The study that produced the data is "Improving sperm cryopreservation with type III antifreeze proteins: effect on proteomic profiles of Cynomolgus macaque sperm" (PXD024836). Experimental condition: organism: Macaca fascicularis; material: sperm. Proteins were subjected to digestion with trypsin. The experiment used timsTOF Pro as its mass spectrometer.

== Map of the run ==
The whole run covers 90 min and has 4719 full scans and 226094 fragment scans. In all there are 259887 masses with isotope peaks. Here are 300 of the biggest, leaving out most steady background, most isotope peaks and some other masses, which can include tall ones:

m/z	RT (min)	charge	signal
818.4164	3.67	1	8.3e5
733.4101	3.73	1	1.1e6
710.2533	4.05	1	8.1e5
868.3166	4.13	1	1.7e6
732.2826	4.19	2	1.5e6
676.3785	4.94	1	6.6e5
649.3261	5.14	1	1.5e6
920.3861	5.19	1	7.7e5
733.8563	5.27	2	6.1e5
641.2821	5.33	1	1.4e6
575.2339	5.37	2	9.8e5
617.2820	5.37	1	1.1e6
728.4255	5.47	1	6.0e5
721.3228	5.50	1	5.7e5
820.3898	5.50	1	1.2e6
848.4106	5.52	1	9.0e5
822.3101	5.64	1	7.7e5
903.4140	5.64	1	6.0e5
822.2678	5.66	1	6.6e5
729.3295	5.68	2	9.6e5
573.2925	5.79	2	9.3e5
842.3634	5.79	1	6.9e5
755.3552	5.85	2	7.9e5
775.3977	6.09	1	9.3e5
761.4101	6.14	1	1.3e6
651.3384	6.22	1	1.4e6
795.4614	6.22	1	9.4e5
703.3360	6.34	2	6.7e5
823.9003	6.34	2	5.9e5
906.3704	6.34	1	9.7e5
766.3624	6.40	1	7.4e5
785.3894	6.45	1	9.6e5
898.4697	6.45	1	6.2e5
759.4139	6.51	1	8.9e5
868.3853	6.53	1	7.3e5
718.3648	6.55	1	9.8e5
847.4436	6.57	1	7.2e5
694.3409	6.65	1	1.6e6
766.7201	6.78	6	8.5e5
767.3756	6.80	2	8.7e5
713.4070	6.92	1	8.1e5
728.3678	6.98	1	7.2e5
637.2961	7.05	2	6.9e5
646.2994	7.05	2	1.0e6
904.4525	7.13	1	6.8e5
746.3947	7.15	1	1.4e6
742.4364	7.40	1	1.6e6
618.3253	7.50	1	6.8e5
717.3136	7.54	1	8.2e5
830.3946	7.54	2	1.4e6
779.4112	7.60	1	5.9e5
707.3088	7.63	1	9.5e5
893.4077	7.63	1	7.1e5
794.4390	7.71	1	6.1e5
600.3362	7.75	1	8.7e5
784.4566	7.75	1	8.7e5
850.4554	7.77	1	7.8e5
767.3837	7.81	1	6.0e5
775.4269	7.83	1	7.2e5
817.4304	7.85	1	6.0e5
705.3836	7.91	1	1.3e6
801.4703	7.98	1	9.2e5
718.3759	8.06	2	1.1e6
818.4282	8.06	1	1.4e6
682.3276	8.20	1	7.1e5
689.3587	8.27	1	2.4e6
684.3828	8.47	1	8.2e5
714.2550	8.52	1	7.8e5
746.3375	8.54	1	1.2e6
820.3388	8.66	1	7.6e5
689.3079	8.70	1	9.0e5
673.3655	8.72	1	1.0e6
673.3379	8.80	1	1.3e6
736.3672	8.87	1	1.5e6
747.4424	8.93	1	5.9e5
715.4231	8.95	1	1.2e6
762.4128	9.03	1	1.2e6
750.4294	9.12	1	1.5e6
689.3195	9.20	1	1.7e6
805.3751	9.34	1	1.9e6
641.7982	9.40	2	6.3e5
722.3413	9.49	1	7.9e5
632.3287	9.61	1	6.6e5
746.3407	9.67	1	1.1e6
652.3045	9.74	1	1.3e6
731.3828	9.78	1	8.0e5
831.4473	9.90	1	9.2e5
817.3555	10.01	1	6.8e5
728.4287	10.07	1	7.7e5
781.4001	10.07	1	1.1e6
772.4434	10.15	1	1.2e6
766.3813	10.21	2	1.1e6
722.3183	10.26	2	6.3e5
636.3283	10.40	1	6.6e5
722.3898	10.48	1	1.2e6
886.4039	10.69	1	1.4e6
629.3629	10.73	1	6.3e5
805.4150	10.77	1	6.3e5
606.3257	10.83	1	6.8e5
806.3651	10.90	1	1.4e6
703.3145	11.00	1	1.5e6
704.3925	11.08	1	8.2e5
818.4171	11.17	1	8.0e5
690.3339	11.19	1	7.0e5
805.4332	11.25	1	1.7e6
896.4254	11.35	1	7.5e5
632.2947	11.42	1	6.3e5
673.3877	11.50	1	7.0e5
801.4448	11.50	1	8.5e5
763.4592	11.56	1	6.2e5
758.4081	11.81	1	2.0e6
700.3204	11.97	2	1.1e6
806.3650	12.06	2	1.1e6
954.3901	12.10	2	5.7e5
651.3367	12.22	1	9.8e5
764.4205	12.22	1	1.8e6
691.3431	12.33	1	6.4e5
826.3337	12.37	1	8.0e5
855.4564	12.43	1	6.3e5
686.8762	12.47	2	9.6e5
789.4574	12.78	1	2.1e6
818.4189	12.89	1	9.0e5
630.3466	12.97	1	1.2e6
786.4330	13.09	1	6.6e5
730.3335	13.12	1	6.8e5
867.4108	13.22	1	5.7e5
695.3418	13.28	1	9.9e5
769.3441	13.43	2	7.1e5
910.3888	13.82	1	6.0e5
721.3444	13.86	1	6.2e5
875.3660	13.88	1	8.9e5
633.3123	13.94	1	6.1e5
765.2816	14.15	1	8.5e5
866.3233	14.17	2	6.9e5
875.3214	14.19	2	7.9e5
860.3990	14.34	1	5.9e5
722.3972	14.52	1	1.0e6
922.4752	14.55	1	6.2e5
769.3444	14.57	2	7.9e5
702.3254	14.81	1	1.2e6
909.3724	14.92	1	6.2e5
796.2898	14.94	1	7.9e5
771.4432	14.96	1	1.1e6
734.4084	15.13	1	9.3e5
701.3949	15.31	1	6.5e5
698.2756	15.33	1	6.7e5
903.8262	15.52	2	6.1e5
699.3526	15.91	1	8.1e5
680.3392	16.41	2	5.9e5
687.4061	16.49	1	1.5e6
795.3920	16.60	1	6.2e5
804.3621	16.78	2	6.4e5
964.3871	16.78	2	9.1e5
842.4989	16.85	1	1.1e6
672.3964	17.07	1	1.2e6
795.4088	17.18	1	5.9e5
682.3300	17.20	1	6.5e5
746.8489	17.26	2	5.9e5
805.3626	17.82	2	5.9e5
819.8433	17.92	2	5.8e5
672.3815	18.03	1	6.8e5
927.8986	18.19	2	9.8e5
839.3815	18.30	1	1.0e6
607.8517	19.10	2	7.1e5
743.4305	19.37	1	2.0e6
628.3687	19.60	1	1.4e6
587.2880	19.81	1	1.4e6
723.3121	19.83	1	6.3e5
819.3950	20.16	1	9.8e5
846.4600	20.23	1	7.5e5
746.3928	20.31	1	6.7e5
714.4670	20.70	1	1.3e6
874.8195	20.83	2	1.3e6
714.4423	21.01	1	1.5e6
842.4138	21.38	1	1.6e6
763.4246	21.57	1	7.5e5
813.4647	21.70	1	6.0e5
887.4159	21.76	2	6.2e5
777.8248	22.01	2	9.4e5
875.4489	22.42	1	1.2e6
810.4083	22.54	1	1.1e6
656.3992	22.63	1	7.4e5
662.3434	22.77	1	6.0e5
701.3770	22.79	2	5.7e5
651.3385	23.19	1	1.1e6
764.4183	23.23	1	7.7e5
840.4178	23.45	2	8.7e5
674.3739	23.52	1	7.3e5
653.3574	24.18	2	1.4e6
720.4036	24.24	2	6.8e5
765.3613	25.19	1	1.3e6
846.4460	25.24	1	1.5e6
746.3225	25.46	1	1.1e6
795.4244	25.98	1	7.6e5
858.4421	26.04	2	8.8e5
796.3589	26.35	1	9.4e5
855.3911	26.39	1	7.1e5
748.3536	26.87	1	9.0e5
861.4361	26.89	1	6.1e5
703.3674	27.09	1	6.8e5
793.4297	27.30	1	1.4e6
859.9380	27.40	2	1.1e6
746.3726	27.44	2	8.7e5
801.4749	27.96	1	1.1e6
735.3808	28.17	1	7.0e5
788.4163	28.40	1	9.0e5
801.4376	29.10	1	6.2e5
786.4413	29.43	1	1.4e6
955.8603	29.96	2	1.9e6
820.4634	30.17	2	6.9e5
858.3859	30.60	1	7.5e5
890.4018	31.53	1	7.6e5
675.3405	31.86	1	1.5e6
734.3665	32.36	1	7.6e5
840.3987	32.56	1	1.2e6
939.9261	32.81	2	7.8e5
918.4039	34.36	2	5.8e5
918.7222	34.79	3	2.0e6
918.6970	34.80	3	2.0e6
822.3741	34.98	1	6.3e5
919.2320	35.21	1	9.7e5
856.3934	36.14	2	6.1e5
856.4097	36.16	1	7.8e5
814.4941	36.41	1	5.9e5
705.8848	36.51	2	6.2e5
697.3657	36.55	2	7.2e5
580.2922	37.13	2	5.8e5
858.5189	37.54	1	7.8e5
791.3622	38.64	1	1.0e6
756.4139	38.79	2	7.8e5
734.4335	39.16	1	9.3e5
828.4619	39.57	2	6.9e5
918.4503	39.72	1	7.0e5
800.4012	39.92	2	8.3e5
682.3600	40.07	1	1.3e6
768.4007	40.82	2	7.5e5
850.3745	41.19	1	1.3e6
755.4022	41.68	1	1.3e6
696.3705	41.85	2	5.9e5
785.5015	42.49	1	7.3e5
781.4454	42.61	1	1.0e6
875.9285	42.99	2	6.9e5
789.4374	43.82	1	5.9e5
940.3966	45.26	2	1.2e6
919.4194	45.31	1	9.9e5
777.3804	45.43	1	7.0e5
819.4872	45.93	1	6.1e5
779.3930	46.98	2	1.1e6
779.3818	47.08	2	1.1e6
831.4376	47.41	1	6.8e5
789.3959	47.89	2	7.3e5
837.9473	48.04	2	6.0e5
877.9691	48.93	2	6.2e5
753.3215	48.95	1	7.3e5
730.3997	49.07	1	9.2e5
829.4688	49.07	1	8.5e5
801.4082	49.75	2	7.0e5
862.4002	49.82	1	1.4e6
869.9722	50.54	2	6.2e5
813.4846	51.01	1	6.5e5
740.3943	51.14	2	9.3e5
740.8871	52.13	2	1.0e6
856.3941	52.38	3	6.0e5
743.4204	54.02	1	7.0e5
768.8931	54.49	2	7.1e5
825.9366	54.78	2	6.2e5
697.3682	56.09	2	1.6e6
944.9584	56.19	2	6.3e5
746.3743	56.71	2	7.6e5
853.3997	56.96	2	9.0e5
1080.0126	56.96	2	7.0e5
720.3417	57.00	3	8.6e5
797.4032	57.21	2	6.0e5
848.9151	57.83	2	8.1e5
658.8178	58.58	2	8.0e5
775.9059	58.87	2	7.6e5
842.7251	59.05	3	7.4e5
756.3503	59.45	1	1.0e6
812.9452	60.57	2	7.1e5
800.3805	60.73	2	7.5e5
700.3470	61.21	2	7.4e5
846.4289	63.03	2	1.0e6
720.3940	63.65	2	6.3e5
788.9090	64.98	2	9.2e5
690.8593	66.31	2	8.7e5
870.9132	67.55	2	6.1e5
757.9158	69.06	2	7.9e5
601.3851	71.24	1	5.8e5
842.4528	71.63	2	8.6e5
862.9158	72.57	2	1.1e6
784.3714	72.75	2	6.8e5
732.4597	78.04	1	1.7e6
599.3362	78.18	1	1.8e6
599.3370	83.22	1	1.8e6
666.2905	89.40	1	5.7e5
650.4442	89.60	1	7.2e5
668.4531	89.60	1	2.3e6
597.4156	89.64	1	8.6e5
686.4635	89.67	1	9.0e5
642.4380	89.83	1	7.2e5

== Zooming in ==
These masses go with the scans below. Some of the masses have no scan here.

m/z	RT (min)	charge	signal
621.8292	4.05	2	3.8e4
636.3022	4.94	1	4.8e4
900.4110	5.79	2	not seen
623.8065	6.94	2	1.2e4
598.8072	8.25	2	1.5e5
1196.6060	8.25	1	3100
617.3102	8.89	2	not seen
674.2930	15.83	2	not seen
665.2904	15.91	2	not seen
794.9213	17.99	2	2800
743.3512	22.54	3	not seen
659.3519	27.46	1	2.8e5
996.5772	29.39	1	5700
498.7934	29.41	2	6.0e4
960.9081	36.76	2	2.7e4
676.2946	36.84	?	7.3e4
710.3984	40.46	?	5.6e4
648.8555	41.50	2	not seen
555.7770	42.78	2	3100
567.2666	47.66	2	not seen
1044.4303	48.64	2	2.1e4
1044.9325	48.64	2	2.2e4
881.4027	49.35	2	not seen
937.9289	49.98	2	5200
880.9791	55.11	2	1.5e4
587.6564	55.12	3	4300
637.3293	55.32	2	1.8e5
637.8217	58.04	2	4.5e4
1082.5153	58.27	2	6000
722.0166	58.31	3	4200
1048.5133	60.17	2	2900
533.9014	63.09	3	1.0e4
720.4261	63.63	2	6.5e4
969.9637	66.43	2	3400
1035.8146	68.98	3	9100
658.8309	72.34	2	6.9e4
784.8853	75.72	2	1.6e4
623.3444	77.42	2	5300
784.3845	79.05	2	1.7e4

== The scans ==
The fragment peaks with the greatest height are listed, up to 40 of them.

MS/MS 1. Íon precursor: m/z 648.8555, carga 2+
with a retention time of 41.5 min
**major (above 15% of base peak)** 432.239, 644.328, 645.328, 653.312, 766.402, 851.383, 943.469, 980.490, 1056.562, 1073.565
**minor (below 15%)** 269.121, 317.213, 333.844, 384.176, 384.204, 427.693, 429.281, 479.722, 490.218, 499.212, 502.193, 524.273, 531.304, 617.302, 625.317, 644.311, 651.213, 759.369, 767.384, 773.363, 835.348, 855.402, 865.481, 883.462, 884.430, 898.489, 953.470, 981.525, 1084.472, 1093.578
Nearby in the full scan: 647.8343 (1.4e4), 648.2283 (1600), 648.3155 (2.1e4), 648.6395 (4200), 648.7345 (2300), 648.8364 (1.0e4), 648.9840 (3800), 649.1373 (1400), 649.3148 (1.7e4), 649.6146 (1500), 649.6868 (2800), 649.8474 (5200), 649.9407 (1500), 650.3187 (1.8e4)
Identified fragments: 317.213 = y3, 432.239 = y4, 531.304 = y5, 653.312 = b7, 766.402 = b8, 865.481 = b9, 980.490 = b10, 1093.578 = b11, 981.525 = y10-17, 524.273 = b6-18, 625.317 = a7
What it could be:
- QLGGSVE(-h2o)LVDIGK	outside chance
- QLGGS(-h2o)VELVDIGK	outside chance
The fragments leave the site open.

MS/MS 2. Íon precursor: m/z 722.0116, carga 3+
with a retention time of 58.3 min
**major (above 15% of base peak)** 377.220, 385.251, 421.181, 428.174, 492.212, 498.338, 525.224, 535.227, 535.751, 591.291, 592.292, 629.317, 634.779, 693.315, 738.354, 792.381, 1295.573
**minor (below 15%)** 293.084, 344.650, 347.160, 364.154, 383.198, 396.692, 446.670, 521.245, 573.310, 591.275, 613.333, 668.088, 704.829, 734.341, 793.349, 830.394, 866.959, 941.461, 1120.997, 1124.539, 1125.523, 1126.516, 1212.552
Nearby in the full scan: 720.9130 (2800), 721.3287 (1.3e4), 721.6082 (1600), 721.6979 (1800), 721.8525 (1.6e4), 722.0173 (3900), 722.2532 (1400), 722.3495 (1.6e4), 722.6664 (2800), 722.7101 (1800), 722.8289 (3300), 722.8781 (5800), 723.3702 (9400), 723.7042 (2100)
Identified fragments: 421.181 = y4, 492.212 = y5, 591.291 = y6, 738.354 = y7, 1124.539 = y11, 428.174 = b5, 525.224 = b6, 693.315 = b8, 792.381 = b9, 1212.552 = b13, 1295.573 = b14-18, 613.333 = internal PPAVFT
What it could be:
- PGGSEPPAVFTGDTLFVAGC(cam)GK	probable

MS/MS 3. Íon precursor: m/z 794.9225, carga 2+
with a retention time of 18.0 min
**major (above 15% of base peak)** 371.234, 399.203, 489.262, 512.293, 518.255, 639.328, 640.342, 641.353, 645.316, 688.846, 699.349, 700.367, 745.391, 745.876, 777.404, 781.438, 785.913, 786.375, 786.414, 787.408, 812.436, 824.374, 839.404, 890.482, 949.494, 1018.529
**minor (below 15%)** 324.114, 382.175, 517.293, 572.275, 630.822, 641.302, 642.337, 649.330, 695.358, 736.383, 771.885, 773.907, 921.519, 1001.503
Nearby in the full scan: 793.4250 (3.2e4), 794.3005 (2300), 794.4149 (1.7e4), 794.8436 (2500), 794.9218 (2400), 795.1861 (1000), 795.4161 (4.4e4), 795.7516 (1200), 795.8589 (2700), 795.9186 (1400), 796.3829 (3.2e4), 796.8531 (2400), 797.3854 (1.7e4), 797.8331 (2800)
Identified fragments: 399.203 = y3, 512.293 = y4, 640.342 = y5, 777.404 = y6, 890.482 = y7, 1018.529 = y8, 688.846 = y11(2+), 745.391 = y12(2+), 812.436 = b7, 949.494 = b8, 382.175 = y3-17, 1001.503 = y8-17, 736.383 = y12-18(2+), 699.349 = b12-17(2+), 785.913 = p-18(2+), 786.414 = p-17(2+)
What it could be:
- VLTQEQLHQLHSR	secure

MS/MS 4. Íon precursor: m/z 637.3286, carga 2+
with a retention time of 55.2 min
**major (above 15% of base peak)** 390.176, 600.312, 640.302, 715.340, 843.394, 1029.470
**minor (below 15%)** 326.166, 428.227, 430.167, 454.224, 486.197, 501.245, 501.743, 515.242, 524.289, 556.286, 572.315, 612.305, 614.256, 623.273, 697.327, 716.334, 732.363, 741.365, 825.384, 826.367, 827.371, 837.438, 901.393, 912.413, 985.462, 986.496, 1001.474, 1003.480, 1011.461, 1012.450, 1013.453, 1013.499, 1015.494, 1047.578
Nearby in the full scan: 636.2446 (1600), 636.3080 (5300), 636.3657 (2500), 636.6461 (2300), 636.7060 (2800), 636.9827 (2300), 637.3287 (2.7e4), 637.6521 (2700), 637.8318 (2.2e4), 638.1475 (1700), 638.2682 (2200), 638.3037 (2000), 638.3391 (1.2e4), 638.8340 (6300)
Identified fragments: 390.176 = b3, 600.312 = b5, 715.340 = b6, 843.394 = b7, 1029.470 = b8, 515.242 = b8(2+), 697.327 = b6-18, 825.384 = b7-18, 826.367 = b7-17, 1011.461 = b8-18, 1012.450 = b8-17, 572.315 = a5, 1001.474 = a8, 326.166 = internal PID, 428.227 = internal QWI, 430.167 = internal DQW, 454.224 = internal PIDQ, 486.197 = internal C(cam)PID, 640.302 = internal PIDQW, 1013.453 = b8-17 13C
What it could be:
- KTC(cam)PIDQWIL	secure

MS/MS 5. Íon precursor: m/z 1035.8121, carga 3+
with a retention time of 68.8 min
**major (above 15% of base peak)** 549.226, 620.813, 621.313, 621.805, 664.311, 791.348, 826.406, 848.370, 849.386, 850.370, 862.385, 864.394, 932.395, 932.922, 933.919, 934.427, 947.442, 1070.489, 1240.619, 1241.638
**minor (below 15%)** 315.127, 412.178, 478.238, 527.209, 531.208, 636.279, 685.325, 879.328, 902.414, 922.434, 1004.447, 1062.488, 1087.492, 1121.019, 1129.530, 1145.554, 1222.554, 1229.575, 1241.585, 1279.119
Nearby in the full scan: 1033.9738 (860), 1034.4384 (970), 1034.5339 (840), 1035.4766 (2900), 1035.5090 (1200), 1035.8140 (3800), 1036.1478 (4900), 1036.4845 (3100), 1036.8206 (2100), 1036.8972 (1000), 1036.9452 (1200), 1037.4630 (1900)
Identified fragments: 848.370 = y7, 947.442 = y8, 1240.619 = y11, 620.813 = y11(2+), 685.325 = y12(2+), 826.406 = y15(2+), 315.127 = b3, 549.226 = b5, 791.348 = b7, 862.385 = b8, 531.208 = b5-18, 412.178 = internal PANE, 621.313 = y11(2+) 13C
What it could be:
- DAQSFLEAAGTTNFPANEPPVVPDESC(cam)LK at M+1	favoured
- DAQSFLEAAGTTN(deam)FPANEPPVVPDESC(cam)LK	outside chance
Either deamidation, or the instrument picked a heavier isotope.

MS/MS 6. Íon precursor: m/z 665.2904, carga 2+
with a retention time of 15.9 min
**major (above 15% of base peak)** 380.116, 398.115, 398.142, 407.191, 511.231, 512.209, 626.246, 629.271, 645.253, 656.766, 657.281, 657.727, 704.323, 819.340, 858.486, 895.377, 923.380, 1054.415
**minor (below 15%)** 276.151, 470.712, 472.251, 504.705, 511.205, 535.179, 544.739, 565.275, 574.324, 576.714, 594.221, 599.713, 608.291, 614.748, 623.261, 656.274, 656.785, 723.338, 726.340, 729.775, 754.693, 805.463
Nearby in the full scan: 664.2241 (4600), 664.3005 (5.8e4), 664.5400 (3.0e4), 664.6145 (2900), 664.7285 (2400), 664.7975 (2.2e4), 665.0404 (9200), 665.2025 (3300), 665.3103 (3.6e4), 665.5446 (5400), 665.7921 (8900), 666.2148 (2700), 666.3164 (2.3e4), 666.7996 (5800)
Identified fragments: 276.151 = y2, 407.191 = y3, 704.323 = y6, 819.340 = y7, 398.142 = b3, 511.231 = b4, 626.246 = b5, 923.380 = b8, 1054.415 = b9, 656.274 = p-18(2+), 656.785 = p-17(2+), 657.281 = p-17(2+) 13C
What it could be:
- YD(-h2o)HLDPAEMEK	probable

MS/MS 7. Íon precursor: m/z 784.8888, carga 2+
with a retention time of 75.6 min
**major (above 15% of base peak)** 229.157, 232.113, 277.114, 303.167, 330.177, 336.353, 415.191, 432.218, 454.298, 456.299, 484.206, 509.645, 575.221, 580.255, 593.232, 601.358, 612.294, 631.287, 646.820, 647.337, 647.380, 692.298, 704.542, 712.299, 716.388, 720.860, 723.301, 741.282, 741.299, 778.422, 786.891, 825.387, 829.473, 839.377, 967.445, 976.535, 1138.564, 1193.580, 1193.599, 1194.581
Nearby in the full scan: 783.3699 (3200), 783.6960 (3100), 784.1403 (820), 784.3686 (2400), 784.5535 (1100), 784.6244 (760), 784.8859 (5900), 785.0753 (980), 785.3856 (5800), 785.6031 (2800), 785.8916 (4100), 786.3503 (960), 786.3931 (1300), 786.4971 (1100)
Identified fragments: 454.298 = y4, 601.358 = y5, 716.388 = y6, 829.473 = y7, 976.535 = y8, 1193.599 = y10, 277.114 = b2, 593.232 = b5, 415.191 = b4-18, 575.221 = b5-18
What it could be:
- EFVGC(cam)FIDFPKPL	secure

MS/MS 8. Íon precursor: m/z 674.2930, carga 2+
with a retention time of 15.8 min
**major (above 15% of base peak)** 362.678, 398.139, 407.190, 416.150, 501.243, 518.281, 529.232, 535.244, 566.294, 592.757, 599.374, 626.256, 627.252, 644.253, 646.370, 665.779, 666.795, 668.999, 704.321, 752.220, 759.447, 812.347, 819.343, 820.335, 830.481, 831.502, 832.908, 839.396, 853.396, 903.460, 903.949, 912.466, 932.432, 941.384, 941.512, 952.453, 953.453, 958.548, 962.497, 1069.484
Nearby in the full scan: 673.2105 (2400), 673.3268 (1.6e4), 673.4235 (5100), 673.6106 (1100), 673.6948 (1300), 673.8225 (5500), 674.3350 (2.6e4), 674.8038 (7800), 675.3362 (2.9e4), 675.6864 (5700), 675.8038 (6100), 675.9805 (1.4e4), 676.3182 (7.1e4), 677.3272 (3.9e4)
Relative to scan 6, this peptide measures about 18.01 Da heavier. The peaks in common include scan 6's y3, y6 and y7. Moved by the same mass: that scan's b3 to 416.150, b4 to 529.232, b5 to 644.253, b8 to 941.384.
Identified fragments: 407.190 = y3, 704.321 = y6, 819.343 = y7, 932.432 = y8, 1069.484 = y9, 535.244 = y9(2+), 592.757 = y10(2+), 416.150 = b3, 529.232 = b4, 644.253 = b5, 812.347 = b7, 941.384 = b8, 398.139 = b3-18, 665.779 = p-17(2+)
What it could be:
- YDHLDPAEMEK	secure

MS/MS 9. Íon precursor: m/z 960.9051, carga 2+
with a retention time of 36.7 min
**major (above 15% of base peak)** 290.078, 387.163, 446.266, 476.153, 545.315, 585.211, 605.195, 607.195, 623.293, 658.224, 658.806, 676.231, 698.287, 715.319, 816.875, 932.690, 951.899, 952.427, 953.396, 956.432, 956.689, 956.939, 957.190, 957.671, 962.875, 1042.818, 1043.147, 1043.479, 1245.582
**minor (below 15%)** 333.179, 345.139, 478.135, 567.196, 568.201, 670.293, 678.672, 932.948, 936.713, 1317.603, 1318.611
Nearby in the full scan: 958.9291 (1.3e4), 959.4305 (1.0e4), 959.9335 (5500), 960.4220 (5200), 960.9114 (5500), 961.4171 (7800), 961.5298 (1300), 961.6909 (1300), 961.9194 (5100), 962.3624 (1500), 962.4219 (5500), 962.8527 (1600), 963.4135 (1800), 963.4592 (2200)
Identified fragments: 333.179 = y3, 446.266 = y4, 1245.582 = y11, 623.293 = y11(2+), 658.806 = y12(2+), 290.078 = b2, 476.153 = b3, 605.195 = b4, 676.231 = b5, 658.224 = b5-18, 951.899 = p-18(2+), 387.163 = internal WEA
What it could be:
- C(cam)EWEAPEGC(cam)EQVLTGR	probable

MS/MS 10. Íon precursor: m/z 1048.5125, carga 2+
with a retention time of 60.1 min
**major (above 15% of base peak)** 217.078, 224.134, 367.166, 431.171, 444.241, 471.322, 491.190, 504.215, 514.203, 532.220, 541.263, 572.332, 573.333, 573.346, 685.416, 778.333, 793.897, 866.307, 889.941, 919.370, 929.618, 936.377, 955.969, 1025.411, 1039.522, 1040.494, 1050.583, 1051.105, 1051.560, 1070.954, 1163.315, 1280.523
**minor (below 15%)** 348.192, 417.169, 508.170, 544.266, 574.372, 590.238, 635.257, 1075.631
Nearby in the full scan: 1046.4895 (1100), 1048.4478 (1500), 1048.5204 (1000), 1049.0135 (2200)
Identified fragments: 444.241 = y4, 572.332 = y5, 685.416 = y6, 431.171 = b4, 532.220 = b5, 936.377 = b8, 514.203 = b5-18, 1280.523 = b11-18, 1039.522 = p-18(2+)
What it could be:
- SVDETLMC(cam)SFQILKPAEK	favoured

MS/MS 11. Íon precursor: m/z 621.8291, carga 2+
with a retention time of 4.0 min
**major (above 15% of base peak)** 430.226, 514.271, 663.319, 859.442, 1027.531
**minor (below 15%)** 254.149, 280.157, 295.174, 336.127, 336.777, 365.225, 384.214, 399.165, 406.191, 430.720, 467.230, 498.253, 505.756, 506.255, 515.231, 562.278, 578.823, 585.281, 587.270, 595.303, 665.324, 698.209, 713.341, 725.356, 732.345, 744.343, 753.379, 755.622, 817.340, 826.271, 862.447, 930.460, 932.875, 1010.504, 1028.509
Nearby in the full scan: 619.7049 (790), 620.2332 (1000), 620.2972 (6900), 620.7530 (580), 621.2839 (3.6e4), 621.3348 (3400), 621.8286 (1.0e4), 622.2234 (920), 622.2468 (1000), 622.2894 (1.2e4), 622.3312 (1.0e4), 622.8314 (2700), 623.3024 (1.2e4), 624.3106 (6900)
Identified fragments: 562.278 = y5, 663.319 = y6, 859.442 = y8, 430.226 = y8(2+), 1027.531 = y10, 514.271 = y10(2+), 1010.504 = y10-17, 505.756 = y10-17(2+), 295.174 = b3-18, 498.253 = internal PVTAE, 585.281 = internal PVTAES
What it could be:
- SKPAPVTAESQK	probable

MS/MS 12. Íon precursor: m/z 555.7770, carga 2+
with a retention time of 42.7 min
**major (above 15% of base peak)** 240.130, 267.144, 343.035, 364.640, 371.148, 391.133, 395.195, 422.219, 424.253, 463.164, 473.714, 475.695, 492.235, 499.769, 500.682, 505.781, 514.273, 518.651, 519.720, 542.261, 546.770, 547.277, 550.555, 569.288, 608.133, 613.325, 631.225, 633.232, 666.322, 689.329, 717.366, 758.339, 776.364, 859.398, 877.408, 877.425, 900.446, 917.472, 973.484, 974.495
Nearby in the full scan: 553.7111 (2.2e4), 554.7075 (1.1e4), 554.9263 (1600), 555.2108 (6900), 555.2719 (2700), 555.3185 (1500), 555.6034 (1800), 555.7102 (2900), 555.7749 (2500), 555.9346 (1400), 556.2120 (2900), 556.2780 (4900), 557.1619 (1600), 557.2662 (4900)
Identified fragments: 422.219 = y4, 569.288 = y5, 973.484 = y9, 395.195 = b4, 542.261 = b5, 689.329 = b6, 776.364 = b7, 877.425 = b8, 758.339 = b7-18, 859.398 = b8-18, 473.714 = b9-18(2+), 514.273 = a5, 546.770 = p-18(2+)
What it could be:
- HGSLFFSTSK	secure

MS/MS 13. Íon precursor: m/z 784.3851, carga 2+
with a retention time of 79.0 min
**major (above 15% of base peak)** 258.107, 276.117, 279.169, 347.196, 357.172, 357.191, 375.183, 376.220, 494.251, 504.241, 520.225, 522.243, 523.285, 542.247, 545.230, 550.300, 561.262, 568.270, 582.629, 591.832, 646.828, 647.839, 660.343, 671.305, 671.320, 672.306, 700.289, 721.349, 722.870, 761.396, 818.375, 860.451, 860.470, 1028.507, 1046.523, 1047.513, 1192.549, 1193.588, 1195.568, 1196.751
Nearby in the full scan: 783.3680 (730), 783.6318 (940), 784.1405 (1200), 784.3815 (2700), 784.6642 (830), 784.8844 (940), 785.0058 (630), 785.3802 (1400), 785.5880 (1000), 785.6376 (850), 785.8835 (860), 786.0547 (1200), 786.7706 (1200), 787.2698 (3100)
Identified fragments: 279.169 = y2, 376.220 = y3, 523.285 = y4, 660.343 = y5, 761.396 = y6, 860.470 = y7, 1046.523 = y9, 1193.588 = y10, 646.828 = y11(2+), 276.117 = b3, 375.183 = b4, 522.243 = b5, 1192.549 = b11, 1028.507 = y9-18, 258.107 = b3-18, 357.172 = b4-18, 504.241 = b5-18, 561.262 = b6-18
What it could be:
- STSVFGEVTHFPLF	secure

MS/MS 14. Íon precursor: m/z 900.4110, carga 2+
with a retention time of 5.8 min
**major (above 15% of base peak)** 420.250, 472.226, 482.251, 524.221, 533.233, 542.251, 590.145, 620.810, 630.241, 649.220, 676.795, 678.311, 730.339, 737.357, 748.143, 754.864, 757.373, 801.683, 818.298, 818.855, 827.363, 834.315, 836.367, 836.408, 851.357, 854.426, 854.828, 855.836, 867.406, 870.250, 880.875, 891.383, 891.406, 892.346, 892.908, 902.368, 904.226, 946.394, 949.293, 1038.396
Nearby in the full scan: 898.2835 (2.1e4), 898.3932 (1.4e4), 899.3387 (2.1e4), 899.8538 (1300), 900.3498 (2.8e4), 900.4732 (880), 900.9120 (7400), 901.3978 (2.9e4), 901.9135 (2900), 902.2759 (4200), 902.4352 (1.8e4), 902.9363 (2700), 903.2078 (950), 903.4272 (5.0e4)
Identified fragments: 757.373 = y7, 854.426 = y8, 818.298 = b7, 946.394 = b8, 827.363 = b15(2+), 836.408 = y8-18, 818.855 = b15-17(2+), 891.406 = p-18(2+)
What it could be:
- EESSQEQKPEHASSVK	uncertain

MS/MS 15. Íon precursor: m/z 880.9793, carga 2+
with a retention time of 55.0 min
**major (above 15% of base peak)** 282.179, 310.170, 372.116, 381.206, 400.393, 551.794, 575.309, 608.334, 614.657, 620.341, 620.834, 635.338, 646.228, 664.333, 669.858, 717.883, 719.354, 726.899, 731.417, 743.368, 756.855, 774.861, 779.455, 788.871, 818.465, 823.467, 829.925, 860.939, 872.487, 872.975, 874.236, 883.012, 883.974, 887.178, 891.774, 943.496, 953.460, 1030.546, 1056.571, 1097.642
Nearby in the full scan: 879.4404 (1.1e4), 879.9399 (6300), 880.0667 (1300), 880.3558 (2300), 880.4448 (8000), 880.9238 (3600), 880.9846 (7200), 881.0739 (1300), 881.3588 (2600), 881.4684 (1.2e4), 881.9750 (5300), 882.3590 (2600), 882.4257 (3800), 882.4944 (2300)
Identified fragments: 310.170 = y2, 381.206 = y3, 608.334 = y5, 818.465 = y7, 1030.546 = y9, 575.309 = b5, 731.417 = b6, 943.496 = b8, 1056.571 = b9, 717.883 = b13-17(2+), 872.487 = p-17(2+)
What it could be:
- LSFLNRPDLPNLAYK	favoured

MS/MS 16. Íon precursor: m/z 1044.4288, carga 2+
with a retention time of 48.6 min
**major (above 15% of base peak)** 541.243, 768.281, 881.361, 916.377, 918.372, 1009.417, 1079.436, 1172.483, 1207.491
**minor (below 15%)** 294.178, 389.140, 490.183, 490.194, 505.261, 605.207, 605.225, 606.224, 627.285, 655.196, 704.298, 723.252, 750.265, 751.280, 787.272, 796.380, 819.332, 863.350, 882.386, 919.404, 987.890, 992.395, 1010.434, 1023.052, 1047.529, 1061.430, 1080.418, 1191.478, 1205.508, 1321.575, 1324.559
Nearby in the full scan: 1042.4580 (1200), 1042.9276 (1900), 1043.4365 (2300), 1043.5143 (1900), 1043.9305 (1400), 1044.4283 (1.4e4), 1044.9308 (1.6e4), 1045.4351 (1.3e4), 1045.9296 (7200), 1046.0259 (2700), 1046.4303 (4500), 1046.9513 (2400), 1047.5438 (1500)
Identified fragments: 294.178 = y2, 541.243 = y4, 704.298 = y5, 389.140 = b3, 490.194 = b4, 605.225 = b5, 768.281 = b6, 881.361 = b7, 1009.417 = b8, 1172.483 = b9, 1061.430 = y8-17, 750.265 = b6-18, 863.350 = b7-18, 992.395 = b8-17, 606.224 = b5 13C
What it could be:
- IC(cam)DTDYIQYPNYC(cam)SFK at M+1	probable

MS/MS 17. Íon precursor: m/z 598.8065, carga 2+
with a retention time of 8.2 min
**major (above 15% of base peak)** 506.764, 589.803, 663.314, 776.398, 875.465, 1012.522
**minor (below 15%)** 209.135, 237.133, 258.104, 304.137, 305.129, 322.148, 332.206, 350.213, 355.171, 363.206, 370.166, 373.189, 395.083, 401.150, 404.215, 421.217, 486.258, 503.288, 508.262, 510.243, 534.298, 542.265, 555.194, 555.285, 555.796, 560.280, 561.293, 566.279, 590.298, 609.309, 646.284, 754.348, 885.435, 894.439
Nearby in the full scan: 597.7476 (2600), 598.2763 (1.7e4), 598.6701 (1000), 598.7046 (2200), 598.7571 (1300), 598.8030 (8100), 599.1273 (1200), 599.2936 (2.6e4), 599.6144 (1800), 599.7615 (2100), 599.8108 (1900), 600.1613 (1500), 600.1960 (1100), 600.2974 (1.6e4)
Identified fragments: 404.215 = y3, 503.288 = y4, 663.314 = y5, 776.398 = y6, 875.465 = y7, 1012.522 = y8, 506.764 = y8(2+), 555.285 = y9(2+), 322.148 = b3, 421.217 = b4, 534.298 = b5, 894.439 = b8, 486.258 = y4-17, 646.284 = y5-17, 304.137 = b3-18, 589.803 = p-18(2+), 590.298 = p-17(2+), 209.135 = internal HV-28, 237.133 = internal HV, 350.213 = internal HVL, 510.243 = internal HVLC(cam)
What it could be:
- SPHVLC(cam)VTQR	secure

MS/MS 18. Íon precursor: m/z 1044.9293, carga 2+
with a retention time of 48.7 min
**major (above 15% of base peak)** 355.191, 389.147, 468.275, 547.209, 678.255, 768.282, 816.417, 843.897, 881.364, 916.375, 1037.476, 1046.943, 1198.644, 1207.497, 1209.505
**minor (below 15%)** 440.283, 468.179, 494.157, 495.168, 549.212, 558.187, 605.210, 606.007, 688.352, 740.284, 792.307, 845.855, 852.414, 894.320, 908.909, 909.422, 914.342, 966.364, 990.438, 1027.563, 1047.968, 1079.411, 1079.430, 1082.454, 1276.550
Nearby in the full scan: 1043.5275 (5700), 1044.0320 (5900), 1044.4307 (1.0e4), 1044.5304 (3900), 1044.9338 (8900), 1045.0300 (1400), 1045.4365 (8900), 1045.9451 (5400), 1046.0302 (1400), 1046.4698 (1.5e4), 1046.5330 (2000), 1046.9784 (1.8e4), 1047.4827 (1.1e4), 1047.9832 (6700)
Identified fragments: -
What it could be: unassigned

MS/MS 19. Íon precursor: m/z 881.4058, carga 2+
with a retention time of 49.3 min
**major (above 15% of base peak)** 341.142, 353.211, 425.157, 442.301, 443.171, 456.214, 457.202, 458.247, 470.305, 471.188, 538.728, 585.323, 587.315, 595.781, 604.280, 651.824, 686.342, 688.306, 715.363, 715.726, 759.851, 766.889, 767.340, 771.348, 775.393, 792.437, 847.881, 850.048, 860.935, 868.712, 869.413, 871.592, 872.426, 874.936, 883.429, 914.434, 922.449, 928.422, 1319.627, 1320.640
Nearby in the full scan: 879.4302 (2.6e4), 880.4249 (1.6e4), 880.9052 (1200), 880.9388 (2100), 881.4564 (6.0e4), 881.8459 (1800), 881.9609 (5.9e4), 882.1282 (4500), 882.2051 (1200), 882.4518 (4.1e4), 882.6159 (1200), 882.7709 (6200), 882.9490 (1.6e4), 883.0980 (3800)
Identified fragments: -
What it could be: no peptide assigned

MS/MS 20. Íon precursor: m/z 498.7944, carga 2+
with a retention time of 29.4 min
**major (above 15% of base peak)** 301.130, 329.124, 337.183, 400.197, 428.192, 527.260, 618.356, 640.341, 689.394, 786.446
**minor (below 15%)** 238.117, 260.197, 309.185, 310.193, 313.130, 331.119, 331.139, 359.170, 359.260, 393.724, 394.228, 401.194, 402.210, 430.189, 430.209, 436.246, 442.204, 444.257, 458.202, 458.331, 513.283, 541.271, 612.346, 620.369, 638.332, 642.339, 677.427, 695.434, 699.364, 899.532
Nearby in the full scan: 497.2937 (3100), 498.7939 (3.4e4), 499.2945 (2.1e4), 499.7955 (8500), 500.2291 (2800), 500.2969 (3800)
Identified fragments: 260.197 = y2, 359.260 = y3, 458.331 = y4, 618.356 = y5, 689.394 = y6, 786.446 = y7, 393.724 = y7(2+), 899.532 = y8, 638.332 = b6, 329.124 = internal PAC(cam), 331.139 = internal AC(cam)V, 359.170 = internal C(cam)VV, 428.192 = internal PAC(cam)V, 430.209 = internal AC(cam)VV, 442.204 = internal IPAC(cam), 527.260 = internal PAC(cam)VV, 640.341 = internal PAC(cam)VVL
What it could be:
- PIPAC(cam)VVLK	secure

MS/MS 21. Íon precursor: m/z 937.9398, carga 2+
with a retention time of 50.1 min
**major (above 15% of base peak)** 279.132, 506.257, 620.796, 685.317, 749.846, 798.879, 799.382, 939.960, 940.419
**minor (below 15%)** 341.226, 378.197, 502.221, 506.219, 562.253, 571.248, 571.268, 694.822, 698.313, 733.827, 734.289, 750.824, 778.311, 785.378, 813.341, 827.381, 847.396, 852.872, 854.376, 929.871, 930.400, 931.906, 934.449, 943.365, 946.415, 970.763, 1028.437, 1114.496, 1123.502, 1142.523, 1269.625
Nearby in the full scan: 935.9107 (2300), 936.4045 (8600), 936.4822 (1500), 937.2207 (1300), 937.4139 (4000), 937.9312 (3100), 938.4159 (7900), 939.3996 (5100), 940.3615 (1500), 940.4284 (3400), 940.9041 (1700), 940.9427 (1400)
Identified fragments: 279.132 = y2, 378.197 = y3, 506.257 = y4, 698.313 = b6, 813.341 = b7, 1028.437 = b9, 571.268 = b10(2+), 620.796 = b11(2+), 685.317 = b12(2+), 798.879 = b14(2+), 847.396 = b15(2+), 1123.502 = b10-18, 562.253 = b10-18(2+)
What it could be:
- NFHEAVDQSLVEQVPY	secure

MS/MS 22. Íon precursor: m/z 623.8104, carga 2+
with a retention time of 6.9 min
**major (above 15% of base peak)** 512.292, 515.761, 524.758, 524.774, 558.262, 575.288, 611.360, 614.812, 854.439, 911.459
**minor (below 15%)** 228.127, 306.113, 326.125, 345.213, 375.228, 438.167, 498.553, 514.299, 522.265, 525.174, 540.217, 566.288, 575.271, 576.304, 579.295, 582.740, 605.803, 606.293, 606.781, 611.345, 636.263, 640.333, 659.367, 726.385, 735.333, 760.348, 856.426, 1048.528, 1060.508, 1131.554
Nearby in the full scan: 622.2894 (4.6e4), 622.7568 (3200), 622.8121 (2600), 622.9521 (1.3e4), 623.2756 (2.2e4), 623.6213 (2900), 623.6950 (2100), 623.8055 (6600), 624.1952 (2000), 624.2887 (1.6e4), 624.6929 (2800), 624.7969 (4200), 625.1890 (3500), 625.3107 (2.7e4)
Identified fragments: 375.228 = y3, 512.292 = y4, 611.360 = y5, 726.385 = y6, 854.439 = y7, 911.459 = y8, 1048.528 = y9, 524.774 = y9(2+), 575.288 = y10(2+), 636.263 = b6, 735.333 = b7, 515.761 = y9-18(2+), 1131.554 = y10-18, 566.288 = y10-18(2+), 614.812 = p-18(2+), 438.167 = internal HGQD
What it could be:
- PTHGQDVHVTR	secure

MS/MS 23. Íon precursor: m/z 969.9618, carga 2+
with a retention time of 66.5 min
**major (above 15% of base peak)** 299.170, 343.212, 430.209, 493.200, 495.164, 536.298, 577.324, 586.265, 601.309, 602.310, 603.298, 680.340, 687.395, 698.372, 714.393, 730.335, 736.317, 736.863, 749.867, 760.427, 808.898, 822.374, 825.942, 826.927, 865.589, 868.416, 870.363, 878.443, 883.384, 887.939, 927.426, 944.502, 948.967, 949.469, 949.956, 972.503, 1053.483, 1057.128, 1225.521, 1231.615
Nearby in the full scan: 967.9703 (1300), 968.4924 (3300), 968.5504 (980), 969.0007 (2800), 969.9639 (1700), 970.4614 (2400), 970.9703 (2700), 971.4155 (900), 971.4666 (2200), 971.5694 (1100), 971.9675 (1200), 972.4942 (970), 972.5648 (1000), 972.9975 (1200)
Identified fragments: 736.317 = y5, 883.384 = y6, 1053.483 = y8, 299.170 = b3, 430.209 = b4, 601.309 = b5, 714.393 = b6, 602.310 = b11(2+), 868.416 = y14-18(2+)
What it could be:
- ANIMK(carb)LGDGLFLQC(cam)C(cam)R	uncertain

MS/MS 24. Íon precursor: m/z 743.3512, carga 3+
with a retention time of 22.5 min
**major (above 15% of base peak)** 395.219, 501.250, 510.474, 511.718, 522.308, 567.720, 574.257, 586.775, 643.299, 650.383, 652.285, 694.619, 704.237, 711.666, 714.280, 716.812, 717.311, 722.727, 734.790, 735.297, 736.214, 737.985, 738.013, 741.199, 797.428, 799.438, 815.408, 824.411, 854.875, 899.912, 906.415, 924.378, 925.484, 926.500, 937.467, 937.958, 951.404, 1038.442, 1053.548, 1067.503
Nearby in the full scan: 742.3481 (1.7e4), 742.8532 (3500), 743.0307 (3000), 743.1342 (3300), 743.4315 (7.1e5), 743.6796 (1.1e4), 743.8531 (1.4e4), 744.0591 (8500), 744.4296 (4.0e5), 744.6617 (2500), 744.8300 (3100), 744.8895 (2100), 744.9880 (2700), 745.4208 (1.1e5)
Identified fragments: 522.308 = y4, 797.428 = y6, 925.484 = y7, 1053.548 = y8, 824.411 = y14(2+), 937.467 = y16(2+), 951.404 = b9, 1038.442 = b10, 652.285 = b12(2+), 815.408 = y14-18(2+)
What it could be:
- PPC(cam)PEPSSVSHQQFQPLHR	probable

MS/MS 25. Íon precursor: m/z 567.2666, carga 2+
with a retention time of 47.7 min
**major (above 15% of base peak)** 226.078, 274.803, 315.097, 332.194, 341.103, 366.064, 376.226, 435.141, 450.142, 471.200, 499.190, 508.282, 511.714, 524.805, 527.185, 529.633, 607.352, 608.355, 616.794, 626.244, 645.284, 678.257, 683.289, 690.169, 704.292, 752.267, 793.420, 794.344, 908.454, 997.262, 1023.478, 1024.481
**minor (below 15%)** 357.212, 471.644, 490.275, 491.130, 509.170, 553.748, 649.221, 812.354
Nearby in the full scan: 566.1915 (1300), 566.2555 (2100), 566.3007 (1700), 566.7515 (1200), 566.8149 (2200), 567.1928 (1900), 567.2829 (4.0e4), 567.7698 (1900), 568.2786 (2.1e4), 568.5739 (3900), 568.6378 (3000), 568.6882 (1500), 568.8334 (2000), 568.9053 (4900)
Identified fragments: 508.282 = y4, 607.352 = y5, 793.420 = y6, 908.454 = y7, 226.078 = b2, 341.103 = b3, 527.185 = b4, 626.244 = b5, 812.354 = b7, 490.275 = y4-18, 509.170 = b4-18, 794.344 = b7-18, 499.190 = a4
What it could be:
- QD(-h2o)DWVSVFR	favoured

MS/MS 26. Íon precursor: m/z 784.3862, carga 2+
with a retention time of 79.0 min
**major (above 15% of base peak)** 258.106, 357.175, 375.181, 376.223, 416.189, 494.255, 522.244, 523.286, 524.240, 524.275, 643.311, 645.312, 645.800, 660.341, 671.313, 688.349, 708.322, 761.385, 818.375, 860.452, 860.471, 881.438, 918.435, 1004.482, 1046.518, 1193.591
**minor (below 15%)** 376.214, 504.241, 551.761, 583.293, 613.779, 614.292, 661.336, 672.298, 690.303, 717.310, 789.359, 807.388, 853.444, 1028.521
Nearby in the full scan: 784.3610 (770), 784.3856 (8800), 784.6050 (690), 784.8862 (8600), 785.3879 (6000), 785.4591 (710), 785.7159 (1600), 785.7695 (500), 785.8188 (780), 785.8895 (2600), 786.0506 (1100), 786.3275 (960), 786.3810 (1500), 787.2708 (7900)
The same precursor as scan 13 and at about the same time. Shared peaks include that scan's b5, y3, y4, y5, y6, y7, y9 and y10.
Identified fragments: 376.223 = y3, 523.286 = y4, 660.341 = y5, 761.385 = y6, 860.471 = y7, 1046.518 = y9, 1193.591 = y10, 375.181 = b4, 522.244 = b5, 708.322 = b7, 807.388 = b8, 645.312 = b12(2+), 1028.521 = y9-18, 258.106 = b3-18, 357.175 = b4-18, 504.241 = b5-18, 690.303 = b7-18, 789.359 = b8-18, 494.255 = a5
What it could be:
- STSVFGEVTHFPLF	secure

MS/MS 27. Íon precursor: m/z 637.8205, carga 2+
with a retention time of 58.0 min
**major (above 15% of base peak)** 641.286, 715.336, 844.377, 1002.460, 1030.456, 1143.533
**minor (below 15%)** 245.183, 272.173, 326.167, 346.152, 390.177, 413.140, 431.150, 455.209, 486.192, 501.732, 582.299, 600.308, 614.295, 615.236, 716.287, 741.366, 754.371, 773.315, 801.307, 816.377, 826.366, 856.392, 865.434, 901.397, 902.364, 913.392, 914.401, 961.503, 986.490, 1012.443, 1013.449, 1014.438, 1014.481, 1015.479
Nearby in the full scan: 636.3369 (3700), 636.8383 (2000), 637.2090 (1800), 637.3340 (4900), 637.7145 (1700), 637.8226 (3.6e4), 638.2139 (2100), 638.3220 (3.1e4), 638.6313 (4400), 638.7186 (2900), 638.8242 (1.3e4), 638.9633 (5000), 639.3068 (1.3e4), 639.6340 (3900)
Compared with scan 4, this peptide measures about 0.98 Da heavier. Recurring here: that scan's b3, b5 and b6. Moved by the same mass: that scan's b7 to 844.377, b8 to 1030.456.
Identified fragments: 245.183 = y2, 390.177 = b3, 600.308 = b5, 715.336 = b6, 844.377 = b7, 1030.456 = b8, 1143.533 = b9, 582.299 = b5-18, 826.366 = b7-18, 1012.443 = b8-18, 816.377 = a7, 1002.460 = a8, 326.167 = internal PID, 431.150 = internal DQ(deam)W, 455.209 = internal PIDQ(deam), 486.192 = internal C(cam)PID, 641.286 = internal PIDQ(deam)W, 754.371 = internal PIDQ(deam)WI
What it could be:
- KTC(cam)PIDQ(deam)WIL	secure

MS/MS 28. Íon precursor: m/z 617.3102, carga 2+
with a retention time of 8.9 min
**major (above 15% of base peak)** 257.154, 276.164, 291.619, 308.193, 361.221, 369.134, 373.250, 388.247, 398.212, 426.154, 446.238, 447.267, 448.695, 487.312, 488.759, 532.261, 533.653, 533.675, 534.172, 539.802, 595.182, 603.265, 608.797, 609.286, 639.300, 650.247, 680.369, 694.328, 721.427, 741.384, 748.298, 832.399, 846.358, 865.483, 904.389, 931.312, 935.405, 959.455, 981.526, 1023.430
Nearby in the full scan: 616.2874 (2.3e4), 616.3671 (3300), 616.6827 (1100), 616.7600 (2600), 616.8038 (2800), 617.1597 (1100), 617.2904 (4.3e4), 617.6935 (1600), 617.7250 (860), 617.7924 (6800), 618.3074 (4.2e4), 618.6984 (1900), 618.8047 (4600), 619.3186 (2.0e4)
Identified fragments: 388.247 = y3, 487.312 = y4, 721.427 = y6, 361.221 = y6(2+), 865.483 = y8, 369.134 = b3, 426.154 = b4, 846.358 = b8, 959.455 = b9, 488.759 = y9-17(2+), 608.797 = p-17(2+), 447.267 = internal PHVL
What it could be:
- (pyro)-QEQGSPHVLQK	secure

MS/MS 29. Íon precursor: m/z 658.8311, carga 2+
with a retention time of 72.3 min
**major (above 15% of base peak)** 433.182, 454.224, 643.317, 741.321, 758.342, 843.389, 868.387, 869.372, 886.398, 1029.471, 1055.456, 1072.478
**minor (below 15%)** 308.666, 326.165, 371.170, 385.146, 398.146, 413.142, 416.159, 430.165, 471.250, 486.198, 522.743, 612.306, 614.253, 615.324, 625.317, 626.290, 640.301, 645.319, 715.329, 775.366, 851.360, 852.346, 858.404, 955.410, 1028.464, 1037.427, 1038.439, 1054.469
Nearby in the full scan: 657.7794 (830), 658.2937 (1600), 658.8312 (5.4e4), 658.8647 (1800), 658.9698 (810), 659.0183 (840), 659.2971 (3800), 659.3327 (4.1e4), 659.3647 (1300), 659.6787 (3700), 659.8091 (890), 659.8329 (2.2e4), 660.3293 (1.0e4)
Against scan 4, this peptide measures about 43.00 Da heavier. Shifted by that mass: scan 4's b3 to 433.182, b5 to 643.317, b6 to 758.342, b7 to 886.398, b8 to 1072.478.
Identified fragments: 433.182 = b3, 643.317 = b5, 758.342 = b6, 886.398 = b7, 1072.478 = b8, 416.159 = b3-17, 626.290 = b5-17, 741.321 = b6-17, 868.387 = b7-18, 869.372 = b7-17, 1054.469 = b8-18, 1055.456 = b8-17, 615.324 = a5, 858.404 = a7, 326.165 = internal PID, 371.170 = internal C(cam)PI, 430.165 = internal DQW, 454.224 = internal PIDQ, 486.198 = internal C(cam)PID, 640.301 = internal PIDQW
What it could be:
- (carb)-KTC(cam)PIDQWIL	favoured
- K(carb)TC(cam)PIDQWIL	outside chance
The fragments leave the site open.

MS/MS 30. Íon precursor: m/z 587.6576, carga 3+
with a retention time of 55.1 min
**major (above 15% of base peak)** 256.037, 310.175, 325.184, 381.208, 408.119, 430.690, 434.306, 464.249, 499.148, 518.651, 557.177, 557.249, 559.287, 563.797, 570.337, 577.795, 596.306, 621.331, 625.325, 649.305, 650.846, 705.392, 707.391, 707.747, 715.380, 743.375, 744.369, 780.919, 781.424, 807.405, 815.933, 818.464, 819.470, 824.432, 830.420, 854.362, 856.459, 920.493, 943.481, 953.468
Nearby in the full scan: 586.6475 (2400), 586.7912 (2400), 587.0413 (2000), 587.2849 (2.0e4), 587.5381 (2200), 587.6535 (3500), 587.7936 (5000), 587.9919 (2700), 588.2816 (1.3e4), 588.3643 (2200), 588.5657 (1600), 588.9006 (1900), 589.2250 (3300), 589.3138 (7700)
Identified fragments: 310.175 = y2, 381.208 = y3, 705.392 = y6, 818.464 = y7, 650.846 = y11(2+), 707.391 = y12(2+), 780.919 = y13(2+), 824.432 = y14(2+), 943.481 = b8, 815.933 = y14-17(2+), 625.325 = b11-18(2+), 325.184 = internal LPN
What it could be:
- LSFLNRPDLPNLAYK	secure

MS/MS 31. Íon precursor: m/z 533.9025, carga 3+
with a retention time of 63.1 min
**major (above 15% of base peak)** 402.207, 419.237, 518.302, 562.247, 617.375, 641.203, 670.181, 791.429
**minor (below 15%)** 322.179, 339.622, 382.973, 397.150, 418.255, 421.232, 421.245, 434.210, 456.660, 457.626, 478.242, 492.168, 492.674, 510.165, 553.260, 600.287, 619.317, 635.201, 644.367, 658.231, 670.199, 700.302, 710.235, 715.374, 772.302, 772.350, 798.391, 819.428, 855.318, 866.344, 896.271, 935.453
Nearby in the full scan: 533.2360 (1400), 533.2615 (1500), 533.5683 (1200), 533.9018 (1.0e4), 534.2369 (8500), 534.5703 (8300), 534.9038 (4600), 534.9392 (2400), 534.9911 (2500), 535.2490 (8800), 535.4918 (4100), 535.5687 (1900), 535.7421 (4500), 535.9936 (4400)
Identified fragments: -
What it could be: unidentified

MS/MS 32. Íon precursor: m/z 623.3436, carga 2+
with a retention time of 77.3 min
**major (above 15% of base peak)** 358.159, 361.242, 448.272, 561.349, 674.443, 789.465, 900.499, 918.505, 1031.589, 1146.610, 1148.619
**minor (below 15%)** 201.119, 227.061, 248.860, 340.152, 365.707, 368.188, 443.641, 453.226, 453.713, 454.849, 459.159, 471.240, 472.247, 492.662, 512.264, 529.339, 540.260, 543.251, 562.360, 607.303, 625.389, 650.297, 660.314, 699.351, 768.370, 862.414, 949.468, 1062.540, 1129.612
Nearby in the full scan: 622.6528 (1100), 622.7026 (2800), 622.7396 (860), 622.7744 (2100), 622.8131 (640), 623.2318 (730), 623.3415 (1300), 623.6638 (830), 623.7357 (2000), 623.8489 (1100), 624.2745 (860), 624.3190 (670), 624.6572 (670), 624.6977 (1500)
Identified fragments: 361.242 = y3, 448.272 = y4, 561.349 = y5, 674.443 = y6, 789.465 = y7, 918.505 = y8, 1031.589 = y9, 1146.610 = y10, 900.499 = y8-18, 358.159 = internal DIE, 471.240 = internal IEDL
What it could be:
- VDIEDLLSTLK	secure

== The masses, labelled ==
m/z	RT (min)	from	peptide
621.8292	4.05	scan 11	SKPAPVTAESQK
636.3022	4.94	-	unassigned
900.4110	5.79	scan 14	EESSQEQKPEHASSVK (uncertain)
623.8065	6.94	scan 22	PTHGQDVHVTR
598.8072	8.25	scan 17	SPHVLC(cam)VTQR
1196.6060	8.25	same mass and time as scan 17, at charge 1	SPHVLC(cam)VTQR
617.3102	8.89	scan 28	(pyro)-QEQGSPHVLQK
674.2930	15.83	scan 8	YDHLDPAEMEK
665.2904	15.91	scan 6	YD(-h2o)HLDPAEMEK
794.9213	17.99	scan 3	VLTQEQLHQLHSR
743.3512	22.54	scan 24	PPC(cam)PEPSSVSHQQFQPLHR
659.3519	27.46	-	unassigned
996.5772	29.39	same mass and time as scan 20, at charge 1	PIPAC(cam)VVLK
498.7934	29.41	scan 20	PIPAC(cam)VVLK
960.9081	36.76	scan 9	C(cam)EWEAPEGC(cam)EQVLTGR
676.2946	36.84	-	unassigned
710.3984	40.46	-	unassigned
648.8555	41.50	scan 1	QLGGSVE(-h2o)LVDIGK (only a guess)
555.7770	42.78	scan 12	HGSLFFSTSK
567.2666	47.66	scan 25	QD(-h2o)DWVSVFR (uncertain)
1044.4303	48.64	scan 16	IC(cam)DTDYIQYPNYC(cam)SFK at M+1
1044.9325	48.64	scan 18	unassigned
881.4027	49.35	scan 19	unassigned
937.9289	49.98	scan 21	NFHEAVDQSLVEQVPY
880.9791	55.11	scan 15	LSFLNRPDLPNLAYK (uncertain)
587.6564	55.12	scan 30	LSFLNRPDLPNLAYK
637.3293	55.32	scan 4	KTC(cam)PIDQWIL
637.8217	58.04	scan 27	KTC(cam)PIDQ(deam)WIL
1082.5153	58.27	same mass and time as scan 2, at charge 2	PGGSEPPAVFTGDTLFVAGC(cam)GK
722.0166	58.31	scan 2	PGGSEPPAVFTGDTLFVAGC(cam)GK
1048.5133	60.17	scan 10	SVDETLMC(cam)SFQILKPAEK (uncertain)
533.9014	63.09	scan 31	unassigned
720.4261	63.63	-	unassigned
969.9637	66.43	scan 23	ANIMK(carb)LGDGLFLQC(cam)C(cam)R (only a guess)
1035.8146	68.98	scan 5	DAQSFLEAAGTTNFPANEPPVVPDESC(cam)LK at M+1 (uncertain)
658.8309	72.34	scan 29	(carb)-KTC(cam)PIDQWIL (site uncertain)
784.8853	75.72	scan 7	EFVGC(cam)FIDFPKPL
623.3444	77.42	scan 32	VDIEDLLSTLK
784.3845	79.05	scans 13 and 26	STSVFGEVTHFPLF